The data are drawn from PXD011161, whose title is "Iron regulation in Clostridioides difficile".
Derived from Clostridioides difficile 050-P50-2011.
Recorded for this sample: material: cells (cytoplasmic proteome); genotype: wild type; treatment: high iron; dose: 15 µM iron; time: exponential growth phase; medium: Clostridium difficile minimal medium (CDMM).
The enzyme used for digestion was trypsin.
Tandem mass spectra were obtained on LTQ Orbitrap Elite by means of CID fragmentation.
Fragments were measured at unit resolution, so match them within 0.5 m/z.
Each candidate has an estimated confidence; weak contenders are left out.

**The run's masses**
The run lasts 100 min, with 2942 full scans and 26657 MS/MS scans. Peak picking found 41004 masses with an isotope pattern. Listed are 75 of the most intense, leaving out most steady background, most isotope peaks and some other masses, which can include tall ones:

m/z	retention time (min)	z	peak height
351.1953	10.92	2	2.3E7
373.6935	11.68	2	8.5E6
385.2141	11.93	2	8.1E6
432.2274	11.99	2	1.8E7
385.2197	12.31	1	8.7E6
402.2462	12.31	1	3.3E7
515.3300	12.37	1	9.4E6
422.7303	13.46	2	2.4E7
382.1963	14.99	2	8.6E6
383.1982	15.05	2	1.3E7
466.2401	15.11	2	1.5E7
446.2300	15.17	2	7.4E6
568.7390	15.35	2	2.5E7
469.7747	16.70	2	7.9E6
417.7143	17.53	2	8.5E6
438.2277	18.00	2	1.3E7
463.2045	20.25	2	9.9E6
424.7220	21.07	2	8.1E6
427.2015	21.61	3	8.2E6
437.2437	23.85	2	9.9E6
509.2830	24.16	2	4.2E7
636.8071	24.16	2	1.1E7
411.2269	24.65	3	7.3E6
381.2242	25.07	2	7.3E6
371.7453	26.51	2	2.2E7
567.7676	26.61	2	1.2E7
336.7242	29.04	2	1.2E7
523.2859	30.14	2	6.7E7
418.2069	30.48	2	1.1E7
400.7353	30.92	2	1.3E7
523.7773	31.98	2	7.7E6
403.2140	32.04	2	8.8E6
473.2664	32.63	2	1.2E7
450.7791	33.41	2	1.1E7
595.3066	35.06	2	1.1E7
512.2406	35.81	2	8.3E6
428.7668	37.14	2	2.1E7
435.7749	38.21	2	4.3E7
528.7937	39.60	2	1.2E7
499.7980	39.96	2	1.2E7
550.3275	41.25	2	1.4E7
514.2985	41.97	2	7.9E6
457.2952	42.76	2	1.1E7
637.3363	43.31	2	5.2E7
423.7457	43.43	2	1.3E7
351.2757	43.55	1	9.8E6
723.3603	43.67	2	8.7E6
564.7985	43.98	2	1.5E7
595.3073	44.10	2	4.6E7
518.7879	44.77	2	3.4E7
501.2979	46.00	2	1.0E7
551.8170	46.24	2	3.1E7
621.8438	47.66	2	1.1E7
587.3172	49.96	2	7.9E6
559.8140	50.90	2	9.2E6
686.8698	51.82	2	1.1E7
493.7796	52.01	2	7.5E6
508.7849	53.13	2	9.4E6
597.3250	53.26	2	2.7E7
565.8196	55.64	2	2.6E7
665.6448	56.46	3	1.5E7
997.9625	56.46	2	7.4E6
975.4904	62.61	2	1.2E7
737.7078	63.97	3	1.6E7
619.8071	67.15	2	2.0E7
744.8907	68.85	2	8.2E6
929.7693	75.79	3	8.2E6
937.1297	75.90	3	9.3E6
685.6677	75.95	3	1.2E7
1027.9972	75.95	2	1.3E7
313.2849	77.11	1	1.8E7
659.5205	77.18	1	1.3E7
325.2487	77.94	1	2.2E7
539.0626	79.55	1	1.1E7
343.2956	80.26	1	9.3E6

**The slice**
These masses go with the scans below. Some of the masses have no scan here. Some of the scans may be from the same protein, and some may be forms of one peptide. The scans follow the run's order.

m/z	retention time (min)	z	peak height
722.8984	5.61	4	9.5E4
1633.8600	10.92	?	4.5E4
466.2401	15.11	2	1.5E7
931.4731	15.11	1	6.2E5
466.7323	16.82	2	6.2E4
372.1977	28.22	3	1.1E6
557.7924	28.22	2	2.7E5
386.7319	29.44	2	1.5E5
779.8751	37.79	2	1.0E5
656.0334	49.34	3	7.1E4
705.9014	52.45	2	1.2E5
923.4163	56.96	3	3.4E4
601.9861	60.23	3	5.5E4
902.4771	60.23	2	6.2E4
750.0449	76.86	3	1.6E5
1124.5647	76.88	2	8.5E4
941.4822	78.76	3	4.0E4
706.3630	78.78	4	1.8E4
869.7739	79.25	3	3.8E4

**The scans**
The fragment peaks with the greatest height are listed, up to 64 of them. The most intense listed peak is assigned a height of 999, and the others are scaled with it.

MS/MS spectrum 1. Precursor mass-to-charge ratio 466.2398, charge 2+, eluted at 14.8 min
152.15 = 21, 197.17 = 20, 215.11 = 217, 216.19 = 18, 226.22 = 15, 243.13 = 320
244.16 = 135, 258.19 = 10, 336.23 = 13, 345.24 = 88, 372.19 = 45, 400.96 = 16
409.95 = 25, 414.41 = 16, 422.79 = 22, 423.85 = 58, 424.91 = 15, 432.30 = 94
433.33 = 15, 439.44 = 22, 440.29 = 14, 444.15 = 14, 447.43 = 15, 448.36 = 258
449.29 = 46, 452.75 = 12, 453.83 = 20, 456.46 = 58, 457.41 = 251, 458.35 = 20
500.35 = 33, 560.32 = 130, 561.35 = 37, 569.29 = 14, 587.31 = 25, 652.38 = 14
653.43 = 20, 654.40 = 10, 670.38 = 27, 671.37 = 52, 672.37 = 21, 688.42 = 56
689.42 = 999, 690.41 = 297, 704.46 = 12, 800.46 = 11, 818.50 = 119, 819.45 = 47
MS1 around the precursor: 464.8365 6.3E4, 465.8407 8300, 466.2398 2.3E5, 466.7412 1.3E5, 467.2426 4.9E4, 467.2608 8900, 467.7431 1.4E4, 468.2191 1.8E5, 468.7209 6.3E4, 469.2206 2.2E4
Labelled peaks:
* 244.16 = y2 +PK
* 345.24 = y3 +T
* 432.30 = y4 +S
* 560.32 = y5 +Q
* 689.42 = y6 +E
* 818.50 = y7 +E
* 409.95 = y7^2
* 243.13 = b2 +LE
* 372.19 = b3 +E
* 500.35 = b4 +Q
* 587.31 = b5 +S
* 688.42 = b6 +T
* 670.38 = b6-H2O
* 215.11 = a2
* 457.41 = precursor-H2O^2
* 433.33 = y4 isotope
* 561.35 = y5 isotope
* 690.41 = y6 isotope
* 819.45 = y7 isotope
Potential peptides: {"LEEQSTPK": "99%"}
Source protein: Probable membrane transporter protein (SAMEA1710456_01502, A0AAX3GYX8)

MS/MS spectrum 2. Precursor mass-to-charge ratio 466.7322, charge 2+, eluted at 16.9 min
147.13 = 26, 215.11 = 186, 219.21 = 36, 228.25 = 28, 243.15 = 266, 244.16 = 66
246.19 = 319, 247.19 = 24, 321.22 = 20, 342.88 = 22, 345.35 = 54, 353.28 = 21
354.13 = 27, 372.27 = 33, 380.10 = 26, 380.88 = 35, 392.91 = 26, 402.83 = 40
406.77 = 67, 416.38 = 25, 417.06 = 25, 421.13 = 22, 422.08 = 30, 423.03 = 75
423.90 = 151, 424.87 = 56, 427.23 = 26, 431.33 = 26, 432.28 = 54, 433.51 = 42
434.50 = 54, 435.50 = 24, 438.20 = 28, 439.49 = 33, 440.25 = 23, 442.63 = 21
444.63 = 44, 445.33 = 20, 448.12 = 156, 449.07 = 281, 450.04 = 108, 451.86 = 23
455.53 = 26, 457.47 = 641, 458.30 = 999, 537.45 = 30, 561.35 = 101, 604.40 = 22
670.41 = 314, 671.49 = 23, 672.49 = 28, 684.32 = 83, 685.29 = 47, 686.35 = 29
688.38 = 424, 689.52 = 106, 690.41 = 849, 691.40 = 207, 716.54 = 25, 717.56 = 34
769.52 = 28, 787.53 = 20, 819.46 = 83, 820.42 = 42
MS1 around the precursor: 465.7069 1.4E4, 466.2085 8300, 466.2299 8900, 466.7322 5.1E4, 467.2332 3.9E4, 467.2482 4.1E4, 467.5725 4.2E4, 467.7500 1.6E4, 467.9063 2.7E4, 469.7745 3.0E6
Relative to scan 1, the neutral mass is about 0.98 Da heavier. The peaks in common include that scan's b2, b3, y3 and y4.
Labelled peaks:
* 147.13 = y1 +K
* 345.35 = y3 +TP
* 432.28 = y4 +S
* 561.35 = y5 +Q(+0.98)
* 690.41 = y6 +E
* 819.46 = y7 +E
* 243.15 = b2 +LE
* 372.27 = b3 +E
* 354.13 = b3-H2O
* 215.11 = a2
* 457.47 = precursor-H2O^2
* 691.40 = y6 isotope
* 820.42 = y7 isotope
Potential peptides: {"LEEQ(+0.98)STPK": "98%"}
Source protein: Probable membrane transporter protein (SAMEA1710456_01502, A0AAX3GYX8)

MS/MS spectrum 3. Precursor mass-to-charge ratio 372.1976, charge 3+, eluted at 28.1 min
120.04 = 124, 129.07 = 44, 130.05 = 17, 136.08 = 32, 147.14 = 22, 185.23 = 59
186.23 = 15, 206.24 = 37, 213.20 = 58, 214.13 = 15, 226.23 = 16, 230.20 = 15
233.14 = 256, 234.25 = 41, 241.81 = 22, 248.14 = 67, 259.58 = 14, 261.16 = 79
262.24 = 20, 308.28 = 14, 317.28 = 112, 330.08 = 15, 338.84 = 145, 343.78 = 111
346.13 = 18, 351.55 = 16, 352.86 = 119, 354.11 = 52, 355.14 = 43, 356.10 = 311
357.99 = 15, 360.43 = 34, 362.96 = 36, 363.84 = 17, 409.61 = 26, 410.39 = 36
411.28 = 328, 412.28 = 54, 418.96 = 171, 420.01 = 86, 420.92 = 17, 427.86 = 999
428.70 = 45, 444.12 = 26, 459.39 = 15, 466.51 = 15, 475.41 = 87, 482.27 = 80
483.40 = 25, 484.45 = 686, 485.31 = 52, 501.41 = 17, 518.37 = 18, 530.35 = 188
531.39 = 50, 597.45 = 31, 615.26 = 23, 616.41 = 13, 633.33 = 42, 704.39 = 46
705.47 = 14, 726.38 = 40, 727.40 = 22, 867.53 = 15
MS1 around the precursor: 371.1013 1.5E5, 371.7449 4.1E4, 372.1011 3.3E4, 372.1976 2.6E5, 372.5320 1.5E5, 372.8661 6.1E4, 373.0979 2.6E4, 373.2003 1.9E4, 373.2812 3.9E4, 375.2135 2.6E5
Labelled peaks:
* 147.14 = y1 +K
* 248.14 = y2 +T
* 411.28 = y3 +Y
* 206.24 = y3^2
* 482.27 = y4 +A
* 241.81 = y4^2
* 726.38 = y6 +ED
* 427.86 = y7^2 +K
* 484.45 = y8^2 +I
* 261.16 = b2 +FI
* 633.33 = b5 +KED
* 317.28 = b5^2
* 704.39 = b6 +A
* 352.86 = b6^2
* 129.07 = y1-H2O
* 418.96 = y7-H2O^2
* 475.41 = y8-H2O^2
* 343.78 = b6-H2O^2
* 233.14 = a2
* 120.04 = imm F
* 136.08 = imm Y
* 412.28 = y3 isotope
* 483.40 = y4 isotope
* 705.47 = b6 isotope
* 727.40 = y6 isotope
Potential peptides: {"FIKEDAYTK": "99%"}
Source protein: Probable membrane transporter protein (SAMEA1710456_01502, A0AAX3GYX8)

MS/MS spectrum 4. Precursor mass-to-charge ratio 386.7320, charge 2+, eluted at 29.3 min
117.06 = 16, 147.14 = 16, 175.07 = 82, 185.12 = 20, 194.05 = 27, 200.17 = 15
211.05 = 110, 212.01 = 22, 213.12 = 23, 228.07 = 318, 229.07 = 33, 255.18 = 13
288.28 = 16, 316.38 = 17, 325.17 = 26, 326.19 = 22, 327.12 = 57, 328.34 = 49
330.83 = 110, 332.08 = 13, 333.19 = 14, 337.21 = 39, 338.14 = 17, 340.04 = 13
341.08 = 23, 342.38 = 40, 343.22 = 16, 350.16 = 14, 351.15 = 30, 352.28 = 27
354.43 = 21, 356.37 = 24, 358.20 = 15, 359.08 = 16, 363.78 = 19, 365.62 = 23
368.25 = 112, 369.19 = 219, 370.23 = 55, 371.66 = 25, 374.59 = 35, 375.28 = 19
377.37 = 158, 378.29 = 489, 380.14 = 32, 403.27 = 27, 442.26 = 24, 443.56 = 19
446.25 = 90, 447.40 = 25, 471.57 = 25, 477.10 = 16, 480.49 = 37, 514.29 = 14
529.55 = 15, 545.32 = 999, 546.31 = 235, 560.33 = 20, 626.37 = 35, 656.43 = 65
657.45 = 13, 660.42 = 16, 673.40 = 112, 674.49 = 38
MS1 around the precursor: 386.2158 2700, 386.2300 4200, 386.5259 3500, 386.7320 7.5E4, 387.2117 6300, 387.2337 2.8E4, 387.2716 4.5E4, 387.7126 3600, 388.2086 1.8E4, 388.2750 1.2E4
Labelled peaks:
* 446.25 = y4
* 545.32 = y5 +V
* 673.40 = y6 +Q
* 337.21 = y6^2
* 228.07 = b2 +VQ
* 327.12 = b3 +V
* 442.26 = b4 +D
* 626.37 = b6 +AL
* 656.43 = y6-NH3
* 211.05 = b2-NH3
* 447.40 = y4 isotope
* 546.31 = y5 isotope
* 657.45 = y6-NH3 isotope
* 674.49 = y6 isotope
Potential peptides: {"VQVDALK": "95%"}
Source protein: ABC transporter sugar-family extracellular solute-binding protein (SAMEA1402366_02698, A0AB74R5S6)

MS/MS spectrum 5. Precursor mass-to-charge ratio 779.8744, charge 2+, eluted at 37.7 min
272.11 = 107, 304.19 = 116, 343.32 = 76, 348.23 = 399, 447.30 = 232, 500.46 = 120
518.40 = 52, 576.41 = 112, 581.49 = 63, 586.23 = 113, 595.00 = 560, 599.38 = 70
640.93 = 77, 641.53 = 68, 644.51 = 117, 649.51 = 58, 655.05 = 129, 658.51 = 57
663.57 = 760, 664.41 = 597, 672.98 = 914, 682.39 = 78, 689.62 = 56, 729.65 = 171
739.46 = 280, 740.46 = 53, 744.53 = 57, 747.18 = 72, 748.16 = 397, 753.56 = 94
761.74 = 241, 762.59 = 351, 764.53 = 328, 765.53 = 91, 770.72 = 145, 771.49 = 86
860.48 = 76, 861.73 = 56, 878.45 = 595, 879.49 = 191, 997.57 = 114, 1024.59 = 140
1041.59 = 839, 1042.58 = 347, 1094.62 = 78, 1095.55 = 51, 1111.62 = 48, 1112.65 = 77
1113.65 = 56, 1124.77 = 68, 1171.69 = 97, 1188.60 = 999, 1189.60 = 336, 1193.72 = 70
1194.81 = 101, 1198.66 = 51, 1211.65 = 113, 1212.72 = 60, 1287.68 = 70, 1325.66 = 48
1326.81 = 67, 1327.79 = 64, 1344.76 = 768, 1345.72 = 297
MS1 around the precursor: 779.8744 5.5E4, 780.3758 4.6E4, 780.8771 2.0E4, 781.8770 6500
Labelled peaks:
* 348.23 = y3 +NSK
* 447.30 = y4 +V
* 576.41 = y5 +E
* 663.57 = y6 +S
* 764.53 = y7 +T
* 878.45 = y8 +N
* 1041.59 = y9 +Y
* 1188.60 = y10 +M(+15.99)
* 595.00 = y10^2
* 1287.68 = y11 +V
* 644.51 = y11^2
* 1344.76 = y12 +G
* 672.98 = y12^2
* 729.65 = y13^2 +I
* 272.11 = b3 +TIG
* 518.40 = b5 +VM(+15.99)
* 1112.65 = b10
* 1211.65 = b11 +V
* 1325.66 = b12 +N
* 860.48 = y8-H2O
* 1024.59 = y9-NH3
* 1326.81 = y12-H2O
* 500.46 = b5-H2O
* 1094.62 = b10-H2O
* 1193.72 = b11-H2O
* 343.32 = a4
* 770.72 = precursor-H2O^2
* 765.53 = y7 isotope
* 1042.58 = y9 isotope
* 1113.65 = b10 isotope
* 1189.60 = y10 isotope
* 1212.72 = b11 isotope
* 1327.79 = y12-H2O isotope
* 1345.72 = y12 isotope
Potential peptides: {"TIGVM(+15.99)YNTSEVNSK": "99%"}
Source protein: ABC transporter sugar-family extracellular solute-binding protein (SAMEA1402366_02698, A0AB74R5S6)

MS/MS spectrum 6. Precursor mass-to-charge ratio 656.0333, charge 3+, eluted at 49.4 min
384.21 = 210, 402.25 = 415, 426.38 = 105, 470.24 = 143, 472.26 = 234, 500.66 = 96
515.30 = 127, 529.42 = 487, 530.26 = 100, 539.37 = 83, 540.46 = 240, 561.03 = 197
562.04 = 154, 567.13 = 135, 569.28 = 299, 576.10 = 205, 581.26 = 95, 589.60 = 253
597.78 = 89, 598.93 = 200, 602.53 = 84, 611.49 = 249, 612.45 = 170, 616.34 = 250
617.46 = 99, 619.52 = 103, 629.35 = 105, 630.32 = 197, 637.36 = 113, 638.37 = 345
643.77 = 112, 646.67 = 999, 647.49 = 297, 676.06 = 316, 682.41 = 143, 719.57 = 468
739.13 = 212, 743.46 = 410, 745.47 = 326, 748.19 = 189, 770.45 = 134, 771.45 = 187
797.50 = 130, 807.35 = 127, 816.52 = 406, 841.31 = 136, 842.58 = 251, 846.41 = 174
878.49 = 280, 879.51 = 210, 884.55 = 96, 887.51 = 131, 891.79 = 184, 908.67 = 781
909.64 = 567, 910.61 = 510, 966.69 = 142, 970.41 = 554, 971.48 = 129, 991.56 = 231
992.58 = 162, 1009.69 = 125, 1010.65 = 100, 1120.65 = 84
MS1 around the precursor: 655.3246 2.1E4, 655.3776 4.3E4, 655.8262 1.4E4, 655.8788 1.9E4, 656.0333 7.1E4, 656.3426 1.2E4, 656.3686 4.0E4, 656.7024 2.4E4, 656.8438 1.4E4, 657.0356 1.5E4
Labelled peaks:
* 472.26 = y4
* 529.42 = y5 +G
* 616.34 = y6 +S
* 745.47 = y7 +E
* 816.52 = y8 +A
* 887.51 = y9 +A
* 598.93 = y12^2 +PVI
* 841.31 = y16^2
* 891.79 = y17^2 +T
* 770.45 = b7
* 966.69 = b9 +PV
* 540.46 = b10^2 +I
* 576.10 = b11^2 +A
* 611.49 = b12^2 +A
* 676.06 = b13^2 +E
* 748.19 = b15^2 +SG
* 719.57 = y14^2 or b14^2
* 530.26 = y5 isotope
* 617.46 = y6 isotope
Potential peptides: {"IATENKIPVIAAESGPVEK": "99%"}
Source protein: ABC transporter sugar-family extracellular solute-binding protein (SAMEA1402366_02698, A0AB74R5S6)

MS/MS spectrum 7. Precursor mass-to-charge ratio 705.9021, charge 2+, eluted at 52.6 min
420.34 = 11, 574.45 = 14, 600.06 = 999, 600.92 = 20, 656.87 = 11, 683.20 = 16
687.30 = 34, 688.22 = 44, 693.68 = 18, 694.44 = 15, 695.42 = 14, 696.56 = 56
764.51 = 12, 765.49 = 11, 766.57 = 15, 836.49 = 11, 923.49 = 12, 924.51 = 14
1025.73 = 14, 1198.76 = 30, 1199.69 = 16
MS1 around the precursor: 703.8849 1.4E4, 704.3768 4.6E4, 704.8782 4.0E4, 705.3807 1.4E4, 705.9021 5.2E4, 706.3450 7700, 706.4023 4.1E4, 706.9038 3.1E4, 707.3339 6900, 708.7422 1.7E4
Labelled peaks:
* 574.45 = y6
* 687.30 = y7 +L
* 1198.76 = y13
* 600.06 = y13^2
* 696.56 = a8
* 1199.69 = y13 isotope
Potential peptides: {"VLPGGGNELGLTGVK": "60%"}
Source protein: Probable membrane transporter protein (SAMEA1710456_01502, A0AAX3GYX8), if the peptide is right

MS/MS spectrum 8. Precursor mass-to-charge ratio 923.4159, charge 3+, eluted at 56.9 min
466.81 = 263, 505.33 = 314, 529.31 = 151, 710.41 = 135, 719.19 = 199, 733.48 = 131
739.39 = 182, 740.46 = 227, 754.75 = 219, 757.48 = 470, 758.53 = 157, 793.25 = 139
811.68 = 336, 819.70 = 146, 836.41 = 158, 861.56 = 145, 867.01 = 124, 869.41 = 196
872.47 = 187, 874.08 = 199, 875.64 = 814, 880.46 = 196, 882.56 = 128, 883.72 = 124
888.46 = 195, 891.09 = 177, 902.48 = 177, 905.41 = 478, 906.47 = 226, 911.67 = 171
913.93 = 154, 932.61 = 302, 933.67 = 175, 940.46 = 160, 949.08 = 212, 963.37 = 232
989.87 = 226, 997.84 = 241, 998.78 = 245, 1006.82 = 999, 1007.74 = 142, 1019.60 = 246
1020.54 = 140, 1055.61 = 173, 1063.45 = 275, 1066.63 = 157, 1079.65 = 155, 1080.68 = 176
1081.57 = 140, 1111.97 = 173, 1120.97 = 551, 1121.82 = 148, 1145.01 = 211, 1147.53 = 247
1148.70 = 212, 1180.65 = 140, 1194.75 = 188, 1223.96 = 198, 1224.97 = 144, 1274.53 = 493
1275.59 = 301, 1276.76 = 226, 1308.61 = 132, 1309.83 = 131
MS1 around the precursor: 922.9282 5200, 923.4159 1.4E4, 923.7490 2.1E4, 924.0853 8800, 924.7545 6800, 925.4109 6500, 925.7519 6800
Labelled peaks:
* 505.33 = y5
* 932.61 = y9
* 1079.65 = y10 +M(+15.99)
* 1194.75 = y11 +D
* 1308.61 = y12 +N
* 719.19 = y13^2 +Q
* 754.75 = y14^2 +A
* 811.68 = y15^2 +N
* 875.64 = y16^2 +Q
* 949.08 = y17^2 +F
* 1006.82 = y18^2 +D
* 1063.45 = y19^2 +I
* 1120.97 = y20^2 +D
* 529.31 = b5
* 757.48 = b7 +DI
* 872.47 = b8 +D
* 1019.60 = b9 +F
* 1147.53 = b10 +Q
* 739.39 = b7-H2O
* 740.46 = b7-NH3
* 758.53 = b7 isotope
* 933.67 = y9 isotope
* 1020.54 = b9 isotope
* 1148.70 = b10 isotope
Potential peptides: {"DGENIDIDFQNAQNDM(+15.99)PTTQSIASK": "99%"}
Source protein: ABC transporter sugar-family extracellular solute-binding protein (SAMEA1402366_02698, A0AB74R5S6)

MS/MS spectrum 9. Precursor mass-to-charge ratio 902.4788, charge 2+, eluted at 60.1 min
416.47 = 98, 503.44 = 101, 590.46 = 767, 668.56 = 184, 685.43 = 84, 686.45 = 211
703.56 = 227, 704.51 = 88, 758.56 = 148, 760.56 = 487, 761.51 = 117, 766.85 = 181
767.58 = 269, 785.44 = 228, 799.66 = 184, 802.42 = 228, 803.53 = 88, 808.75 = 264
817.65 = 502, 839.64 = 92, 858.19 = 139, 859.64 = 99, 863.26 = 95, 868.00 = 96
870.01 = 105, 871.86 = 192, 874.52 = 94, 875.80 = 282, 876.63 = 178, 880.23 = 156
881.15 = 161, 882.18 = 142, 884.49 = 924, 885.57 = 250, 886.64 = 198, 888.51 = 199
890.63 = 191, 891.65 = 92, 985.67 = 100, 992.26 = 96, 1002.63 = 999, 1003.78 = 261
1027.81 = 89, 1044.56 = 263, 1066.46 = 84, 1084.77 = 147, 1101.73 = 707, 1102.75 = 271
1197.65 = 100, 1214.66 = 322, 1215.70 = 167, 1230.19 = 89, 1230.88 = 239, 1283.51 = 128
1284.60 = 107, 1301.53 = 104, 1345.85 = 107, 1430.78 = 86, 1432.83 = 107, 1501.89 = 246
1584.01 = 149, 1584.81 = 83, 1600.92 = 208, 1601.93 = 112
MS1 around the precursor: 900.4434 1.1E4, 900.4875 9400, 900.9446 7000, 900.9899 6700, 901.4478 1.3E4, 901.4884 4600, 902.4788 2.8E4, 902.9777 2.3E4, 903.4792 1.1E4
Labelled peaks:
* 416.47 = y4
* 503.44 = y5 +S
* 590.46 = y6 +S
* 703.56 = y7 +I
* 760.56 = y8 +G
* 888.51 = y9 +Q
* 1002.63 = y10 +N
* 1101.73 = y11 +V
* 1230.88 = y12 +E
* 817.65 = y16^2
* 802.42 = b8
* 1044.56 = b10 +NQ
* 1214.66 = b12 +GI
* 1501.89 = b15 +SSL
* 1600.92 = b16 +V
* 985.67 = y10-NH3
* 685.43 = b7-H2O
* 686.45 = b7-NH3
* 785.44 = b8-NH3
* 1197.65 = b12-NH3
* 704.51 = y7 isotope
* 761.51 = y8 isotope
* 803.53 = b8 isotope
* 1003.78 = y10 isotope
* 1102.75 = y11 isotope
* 1215.70 = b12 isotope
* 1601.93 = b16 isotope
Potential peptides: {"GITTSNEVNQGISSLVGK": "99%"}
Source protein: ABC transporter sugar-family extracellular solute-binding protein (SAMEA1402366_02698, A0AB74R5S6)

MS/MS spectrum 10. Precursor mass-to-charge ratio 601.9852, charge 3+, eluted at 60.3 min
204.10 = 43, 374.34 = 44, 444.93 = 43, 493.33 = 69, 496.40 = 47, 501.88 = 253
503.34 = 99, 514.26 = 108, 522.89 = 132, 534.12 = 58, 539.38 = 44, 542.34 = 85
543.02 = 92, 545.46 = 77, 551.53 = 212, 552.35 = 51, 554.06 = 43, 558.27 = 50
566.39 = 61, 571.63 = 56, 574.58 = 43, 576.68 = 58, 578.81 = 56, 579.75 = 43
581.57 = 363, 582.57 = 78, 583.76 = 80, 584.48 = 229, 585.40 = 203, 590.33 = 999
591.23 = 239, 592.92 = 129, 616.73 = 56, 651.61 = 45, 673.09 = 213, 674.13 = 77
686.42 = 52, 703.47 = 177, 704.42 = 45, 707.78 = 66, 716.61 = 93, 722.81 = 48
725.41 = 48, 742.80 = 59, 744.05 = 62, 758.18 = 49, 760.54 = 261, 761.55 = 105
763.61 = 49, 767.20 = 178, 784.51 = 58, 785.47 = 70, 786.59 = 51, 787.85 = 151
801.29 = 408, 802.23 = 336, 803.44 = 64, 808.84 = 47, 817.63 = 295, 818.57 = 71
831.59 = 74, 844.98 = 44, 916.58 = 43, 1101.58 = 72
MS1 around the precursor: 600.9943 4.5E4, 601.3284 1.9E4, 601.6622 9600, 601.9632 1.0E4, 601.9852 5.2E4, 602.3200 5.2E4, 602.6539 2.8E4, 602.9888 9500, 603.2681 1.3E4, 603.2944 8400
The same neutral mass as scan 9, in a different charge state and at about the same time. The peaks in common include scan 9's y5, y6, y7, y8 and y16^2.
Labelled peaks:
* 204.10 = y2 +GK
* 503.34 = y5 +SLV
* 590.33 = y6 +S
* 703.47 = y7 +I
* 760.54 = y8 +G
* 444.93 = y9^2 +Q
* 501.88 = y10^2 +N
* 673.09 = y13^2 +NEV
* 716.61 = y14^2 +S
* 767.20 = y15^2 +T
* 817.63 = y16^2 +T
* 916.58 = b9
* 522.89 = b10^2 +Q
* 801.29 = b16^2
* 784.51 = b8-H2O
* 785.47 = b8-NH3
* 542.34 = b11-H2O^2 or y11-H2O^2
* 551.53 = y11^2 or b11^2
* 591.23 = y6 isotope
* 704.42 = y7 isotope
* 761.55 = y8 isotope
Potential peptides: {"GITTSNEVNQGISSLVGK": "99%"}
Source protein: ABC transporter sugar-family extracellular solute-binding protein (SAMEA1402366_02698, A0AB74R5S6)

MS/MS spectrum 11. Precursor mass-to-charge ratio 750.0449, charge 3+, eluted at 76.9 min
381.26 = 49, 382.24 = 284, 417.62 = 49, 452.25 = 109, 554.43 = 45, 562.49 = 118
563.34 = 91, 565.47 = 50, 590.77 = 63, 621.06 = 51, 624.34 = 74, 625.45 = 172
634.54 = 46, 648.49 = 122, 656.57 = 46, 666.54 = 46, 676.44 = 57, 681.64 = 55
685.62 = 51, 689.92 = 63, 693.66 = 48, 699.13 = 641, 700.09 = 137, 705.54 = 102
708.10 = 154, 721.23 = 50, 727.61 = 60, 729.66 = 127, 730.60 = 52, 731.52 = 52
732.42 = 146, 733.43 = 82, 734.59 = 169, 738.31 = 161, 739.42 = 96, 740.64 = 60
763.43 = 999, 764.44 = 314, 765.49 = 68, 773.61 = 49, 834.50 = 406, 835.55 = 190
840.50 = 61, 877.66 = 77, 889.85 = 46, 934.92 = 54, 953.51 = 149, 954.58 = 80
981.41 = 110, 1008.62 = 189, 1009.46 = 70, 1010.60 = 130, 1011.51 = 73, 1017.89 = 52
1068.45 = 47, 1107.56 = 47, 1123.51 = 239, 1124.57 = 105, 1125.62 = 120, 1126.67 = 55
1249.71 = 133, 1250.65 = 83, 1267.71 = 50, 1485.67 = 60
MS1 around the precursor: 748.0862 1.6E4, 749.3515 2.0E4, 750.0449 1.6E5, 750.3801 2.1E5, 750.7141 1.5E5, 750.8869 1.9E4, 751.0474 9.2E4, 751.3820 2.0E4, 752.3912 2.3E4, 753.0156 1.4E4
Labelled peaks:
* 381.26 = y3 +M(+15.99)SK
* 452.25 = y4 +A
* 565.47 = y5 +I
* 763.43 = y7 +PT
* 382.24 = y7^2
* 834.50 = y8 +A
* 981.41 = y9 +F
* 1125.62 = y11 +GS
* 648.49 = y13^2 +GI
* 624.34 = b5
* 840.50 = b7 +DT
* 953.51 = b8 +L
* 1010.60 = b9 +G
* 1123.51 = b10 +I
* 562.49 = b10^2
* 590.77 = b11^2 +G
* 1267.71 = b12 +S
* 634.54 = b12^2
* 708.10 = b13^2 +F
* 1485.67 = b14 +A
* 1107.56 = y11-H2O
* 877.66 = y17-H2O^2
* 1249.71 = b12-H2O
* 625.45 = b12-H2O^2
* 699.13 = b13-H2O^2
* 734.59 = b14-H2O^2
* 764.44 = y7 isotope
* 835.55 = y8 isotope
* 954.58 = b8 isotope
* 1011.51 = b9 isotope
* 1124.57 = b10 isotope
* 1126.67 = y11 isotope
* 1250.65 = b12-H2O isotope
Potential peptides: {"ITDFFDTLGIGSFAPTIAM(+15.99)SK": "99%"}
Source protein: Probable membrane transporter protein (SAMEA1710456_01502, A0AAX3GYX8)

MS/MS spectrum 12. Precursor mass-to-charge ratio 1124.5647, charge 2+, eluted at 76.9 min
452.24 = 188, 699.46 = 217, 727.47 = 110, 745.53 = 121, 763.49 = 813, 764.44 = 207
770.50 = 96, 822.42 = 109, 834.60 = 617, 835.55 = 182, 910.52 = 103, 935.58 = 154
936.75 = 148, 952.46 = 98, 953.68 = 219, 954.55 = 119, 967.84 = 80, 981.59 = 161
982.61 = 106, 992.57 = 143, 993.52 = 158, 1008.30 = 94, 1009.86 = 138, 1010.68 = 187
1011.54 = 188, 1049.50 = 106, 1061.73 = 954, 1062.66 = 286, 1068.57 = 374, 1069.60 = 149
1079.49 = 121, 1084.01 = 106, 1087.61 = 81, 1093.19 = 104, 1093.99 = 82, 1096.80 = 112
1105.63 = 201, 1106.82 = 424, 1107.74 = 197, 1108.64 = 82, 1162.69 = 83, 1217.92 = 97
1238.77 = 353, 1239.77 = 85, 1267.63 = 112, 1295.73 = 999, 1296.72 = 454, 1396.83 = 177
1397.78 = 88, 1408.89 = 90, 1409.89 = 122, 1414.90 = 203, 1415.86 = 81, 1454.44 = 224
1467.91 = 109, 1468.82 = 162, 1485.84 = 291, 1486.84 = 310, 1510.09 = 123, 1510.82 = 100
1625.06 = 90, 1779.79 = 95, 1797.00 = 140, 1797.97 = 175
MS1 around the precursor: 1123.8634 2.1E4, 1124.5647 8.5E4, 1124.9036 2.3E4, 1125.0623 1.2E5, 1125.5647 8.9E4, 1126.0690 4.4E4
The same neutral mass as scan 11, in a different charge state and at about the same time. The peaks in common include that scan's b8, b9, b12, b14, y4, y7, y8 and y9.
Labelled peaks:
* 452.24 = y4
* 763.49 = y7 +PTI
* 834.60 = y8 +A
* 981.59 = y9 +F
* 1068.57 = y10 +S
* 1238.77 = y12 +IG
* 1295.73 = y13 +G
* 1408.89 = y14 +L
* 1510.09 = y15 +T
* 1625.06 = y16 +D
* 953.68 = b8
* 1010.68 = b9 +G
* 1267.63 = b12 +IGS
* 1414.90 = b13 +F
* 1485.84 = b14 +A
* 1797.00 = b17 +PTI
* 745.53 = y7-H2O
* 822.42 = b7-H2O
* 935.58 = b8-H2O
* 992.57 = b9-H2O
* 1105.63 = b10-H2O
* 1162.69 = b11-H2O
* 1396.83 = b13-H2O
* 1467.91 = b14-H2O
* 764.44 = y7 isotope
* 835.55 = y8 isotope
* 954.55 = b8 isotope
* 1069.60 = y10 isotope
* 1239.77 = y12 isotope
* 1296.72 = y13 isotope
* 1397.78 = b13-H2O isotope
* 1415.86 = b13 isotope
* 1486.84 = b14 isotope
* 1797.97 = b17 isotope
Potential peptides: {"ITDFFDTLGIGSFAPTIAM(+15.99)SK": "99%"}
Source protein: Probable membrane transporter protein (SAMEA1710456_01502, A0AAX3GYX8)

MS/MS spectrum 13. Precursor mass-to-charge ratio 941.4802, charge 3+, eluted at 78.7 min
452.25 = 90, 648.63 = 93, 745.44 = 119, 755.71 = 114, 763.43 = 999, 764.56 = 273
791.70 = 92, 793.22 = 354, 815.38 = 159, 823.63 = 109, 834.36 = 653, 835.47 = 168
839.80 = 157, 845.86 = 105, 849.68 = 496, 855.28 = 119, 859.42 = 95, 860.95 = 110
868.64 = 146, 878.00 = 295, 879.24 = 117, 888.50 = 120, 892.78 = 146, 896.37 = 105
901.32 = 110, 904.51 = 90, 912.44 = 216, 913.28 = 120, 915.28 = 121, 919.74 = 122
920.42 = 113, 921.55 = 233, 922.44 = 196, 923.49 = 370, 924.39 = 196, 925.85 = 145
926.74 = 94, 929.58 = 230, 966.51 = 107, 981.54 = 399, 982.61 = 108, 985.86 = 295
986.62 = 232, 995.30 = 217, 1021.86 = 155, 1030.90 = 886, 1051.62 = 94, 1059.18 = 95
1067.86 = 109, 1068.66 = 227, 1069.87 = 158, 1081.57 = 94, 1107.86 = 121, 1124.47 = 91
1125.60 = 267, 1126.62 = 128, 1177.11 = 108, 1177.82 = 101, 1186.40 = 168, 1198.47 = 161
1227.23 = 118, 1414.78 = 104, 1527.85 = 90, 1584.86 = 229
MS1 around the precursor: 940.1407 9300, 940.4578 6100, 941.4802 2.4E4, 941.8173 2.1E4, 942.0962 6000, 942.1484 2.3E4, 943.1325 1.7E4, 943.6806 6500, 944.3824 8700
Compared with scan 12, the neutral mass is about 574.30 Da heavier. Shared peaks include scan 12's y4, y7, y8, y9 and y10. Shifted by that mass: that scan's b8 to 1527.85 (b14 here), b9 to 1584.86 (b15 here).
Labelled peaks:
* 452.25 = y4
* 763.43 = y7 +PTI
* 834.36 = y8 +A
* 981.54 = y9 +F
* 1068.66 = y10 +S
* 1125.60 = y11 +G
* 648.63 = y13^2 +GI
* 1124.47 = y21^2
* 904.51 = b9
* 1051.62 = b10 +F
* 1414.78 = b13 +FDT
* 1527.85 = b14 +L
* 1584.86 = b15 +G
* 793.22 = b15^2
* 849.68 = b16^2 +I
* 921.55 = b18^2 +GS
* 995.30 = b19^2 +F
* 1030.90 = b20^2 +A
* 1186.40 = b23^2 +PTI
* 745.44 = y7-H2O
* 1059.18 = y20-H2O^2
* 912.44 = b18-H2O^2
* 1177.11 = b23-H2O^2
* 755.71 = y15^2 or b14-H2O^2
* 835.47 = y8 isotope
* 982.61 = y9 isotope
* 1126.62 = y11 isotope
Potential peptides: {"VAVTGFITDFFDTLGIGSFAPTIAM(+15.99)SK": "99%"}
Source protein: Probable membrane transporter protein (SAMEA1710456_01502, A0AAX3GYX8)

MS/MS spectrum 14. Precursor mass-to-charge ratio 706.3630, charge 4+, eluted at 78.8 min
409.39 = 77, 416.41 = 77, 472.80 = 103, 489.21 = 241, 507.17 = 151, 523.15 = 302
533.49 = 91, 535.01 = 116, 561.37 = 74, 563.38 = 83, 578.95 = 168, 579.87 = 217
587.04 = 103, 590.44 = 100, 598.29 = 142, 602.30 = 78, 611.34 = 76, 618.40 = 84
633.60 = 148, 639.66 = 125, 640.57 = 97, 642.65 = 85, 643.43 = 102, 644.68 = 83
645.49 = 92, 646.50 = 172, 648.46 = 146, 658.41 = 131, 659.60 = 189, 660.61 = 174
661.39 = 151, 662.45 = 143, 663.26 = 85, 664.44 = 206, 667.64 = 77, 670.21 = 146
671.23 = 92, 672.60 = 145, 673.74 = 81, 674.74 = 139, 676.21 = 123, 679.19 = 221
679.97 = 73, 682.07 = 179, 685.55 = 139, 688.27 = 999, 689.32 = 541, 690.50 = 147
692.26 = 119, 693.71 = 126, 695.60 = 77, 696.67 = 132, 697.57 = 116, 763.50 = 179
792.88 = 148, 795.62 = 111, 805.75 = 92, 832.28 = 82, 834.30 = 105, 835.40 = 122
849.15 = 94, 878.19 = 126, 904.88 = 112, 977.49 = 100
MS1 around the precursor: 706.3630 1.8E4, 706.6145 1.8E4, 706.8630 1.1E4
The same neutral mass as scan 13, at another charge and at about the same time. Recurring here: scan 13's b15^2, y7 and y8.
Labelled peaks:
* 763.50 = y7
* 834.30 = y8 +A
* 688.27 = b7
* 792.88 = b15^2
* 689.32 = b7 isotope
Potential peptides: {"VAVTGFITDFFDTLGIGSFAPTIAM(+15.99)SK": "90%"}
Source protein: Probable membrane transporter protein (SAMEA1710456_01502, A0AAX3GYX8)

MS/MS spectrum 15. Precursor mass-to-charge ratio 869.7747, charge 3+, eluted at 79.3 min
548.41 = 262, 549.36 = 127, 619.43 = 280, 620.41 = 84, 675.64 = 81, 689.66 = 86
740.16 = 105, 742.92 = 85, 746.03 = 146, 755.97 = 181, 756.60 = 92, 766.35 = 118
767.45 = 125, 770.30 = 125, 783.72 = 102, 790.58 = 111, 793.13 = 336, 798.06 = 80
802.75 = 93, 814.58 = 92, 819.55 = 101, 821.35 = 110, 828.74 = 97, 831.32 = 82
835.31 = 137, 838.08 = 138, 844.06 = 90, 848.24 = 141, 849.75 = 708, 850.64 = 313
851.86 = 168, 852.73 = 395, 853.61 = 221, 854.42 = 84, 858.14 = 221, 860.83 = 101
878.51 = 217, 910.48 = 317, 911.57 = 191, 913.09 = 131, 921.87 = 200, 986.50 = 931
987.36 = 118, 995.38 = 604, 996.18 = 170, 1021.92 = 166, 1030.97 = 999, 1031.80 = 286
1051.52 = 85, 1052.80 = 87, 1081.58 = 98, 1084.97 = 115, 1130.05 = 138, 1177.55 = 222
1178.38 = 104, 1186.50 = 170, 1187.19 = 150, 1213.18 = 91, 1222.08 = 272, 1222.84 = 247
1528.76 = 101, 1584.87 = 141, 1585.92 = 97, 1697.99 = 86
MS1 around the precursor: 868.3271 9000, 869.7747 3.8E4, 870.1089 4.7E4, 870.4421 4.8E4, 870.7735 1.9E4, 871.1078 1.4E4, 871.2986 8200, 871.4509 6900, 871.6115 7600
Relative to scan 13, the neutral mass is about 215.12 Da lighter. The peaks in common include that scan's b10, b15, b15^2, b16^2, b18^2, b19^2, b20^2 and b23^2. Shifted by that mass: scan 13's y7 to 548.41 (y5 here), y8 to 619.43 (y6 here), y9 to 766.35 (y7 here), y11 to 910.48 (y9 here).
Labelled peaks:
* 548.41 = y5
* 619.43 = y6 +A
* 766.35 = y7 +F
* 910.48 = y9 +GS
* 1051.52 = b10
* 1584.87 = b15
* 793.13 = b15^2
* 1697.99 = b16 +I
* 849.75 = b16^2
* 921.87 = b18^2 +GS
* 995.38 = b19^2 +F
* 1030.97 = b20^2 +A
* 1130.05 = b22^2 +PT
* 1186.50 = b23^2 +I
* 1222.08 = b24^2 +A
* 986.50 = b19-H2O^2
* 549.36 = y5 isotope
* 620.41 = y6 isotope
* 911.57 = y9 isotope
* 1585.92 = b15 isotope
Potential peptides: {"VAVTGFITDFFDTLGIGSFAPTIAM(+15.99)": "90%"}
Source protein: Probable membrane transporter protein (SAMEA1710456_01502, A0AAX3GYX8)

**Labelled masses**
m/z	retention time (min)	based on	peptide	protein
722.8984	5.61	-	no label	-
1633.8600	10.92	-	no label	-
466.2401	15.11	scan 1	LEEQSTPK	Probable membrane transporter protein (A0AAX3GYX8)
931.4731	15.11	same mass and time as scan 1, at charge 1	LEEQSTPK	Probable membrane transporter protein (A0AAX3GYX8)
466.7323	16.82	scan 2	LEEQ(+0.98)STPK	Probable membrane transporter protein (A0AAX3GYX8)
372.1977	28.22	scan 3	FIKEDAYTK	Probable membrane transporter protein (A0AAX3GYX8)
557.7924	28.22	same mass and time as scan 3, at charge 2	FIKEDAYTK	Probable membrane transporter protein (A0AAX3GYX8)
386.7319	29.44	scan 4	VQVDALK	ABC transporter sugar-family extracellular solute-binding protein (A0AB74R5S6)
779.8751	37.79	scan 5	TIGVM(+15.99)YNTSEVNSK	ABC transporter sugar-family extracellular solute-binding protein (A0AB74R5S6)
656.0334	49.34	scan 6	IATENKIPVIAAESGPVEK	ABC transporter sugar-family extracellular solute-binding protein (A0AB74R5S6)
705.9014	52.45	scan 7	VLPGGGNELGLTGVK (uncertain)	Probable membrane transporter protein (A0AAX3GYX8), if the peptide is right
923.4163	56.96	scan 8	DGENIDIDFQNAQNDM(+15.99)PTTQSIASK	ABC transporter sugar-family extracellular solute-binding protein (A0AB74R5S6)
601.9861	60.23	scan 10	GITTSNEVNQGISSLVGK	ABC transporter sugar-family extracellular solute-binding protein (A0AB74R5S6)
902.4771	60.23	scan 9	GITTSNEVNQGISSLVGK	ABC transporter sugar-family extracellular solute-binding protein (A0AB74R5S6)
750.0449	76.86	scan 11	ITDFFDTLGIGSFAPTIAM(+15.99)SK	Probable membrane transporter protein (A0AAX3GYX8)
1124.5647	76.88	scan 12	ITDFFDTLGIGSFAPTIAM(+15.99)SK	Probable membrane transporter protein (A0AAX3GYX8)
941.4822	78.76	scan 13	VAVTGFITDFFDTLGIGSFAPTIAM(+15.99)SK	Probable membrane transporter protein (A0AAX3GYX8)
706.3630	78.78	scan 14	VAVTGFITDFFDTLGIGSFAPTIAM(+15.99)SK	Probable membrane transporter protein (A0AAX3GYX8)
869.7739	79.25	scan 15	VAVTGFITDFFDTLGIGSFAPTIAM(+15.99)	Probable membrane transporter protein (A0AAX3GYX8)

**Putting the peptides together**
- Scans 1, 2, 3, 11, 12, 13, 14 and 15: 5 peptides of Probable membrane transporter protein (SAMEA1710456_01502, A0AAX3GYX8). These scans cover residues 33-67 and 230-238 of its 293 residues. Scan 7 may belong here too.
- Scans 4, 5, 6, 8, 9 and 10: 5 peptides of ABC transporter sugar-family extracellular solute-binding protein (SAMEA1402366_02698, A0AB74R5S6). These scans cover residues 76-100, 178-198, 212-229 and 251-269 of its 340 residues.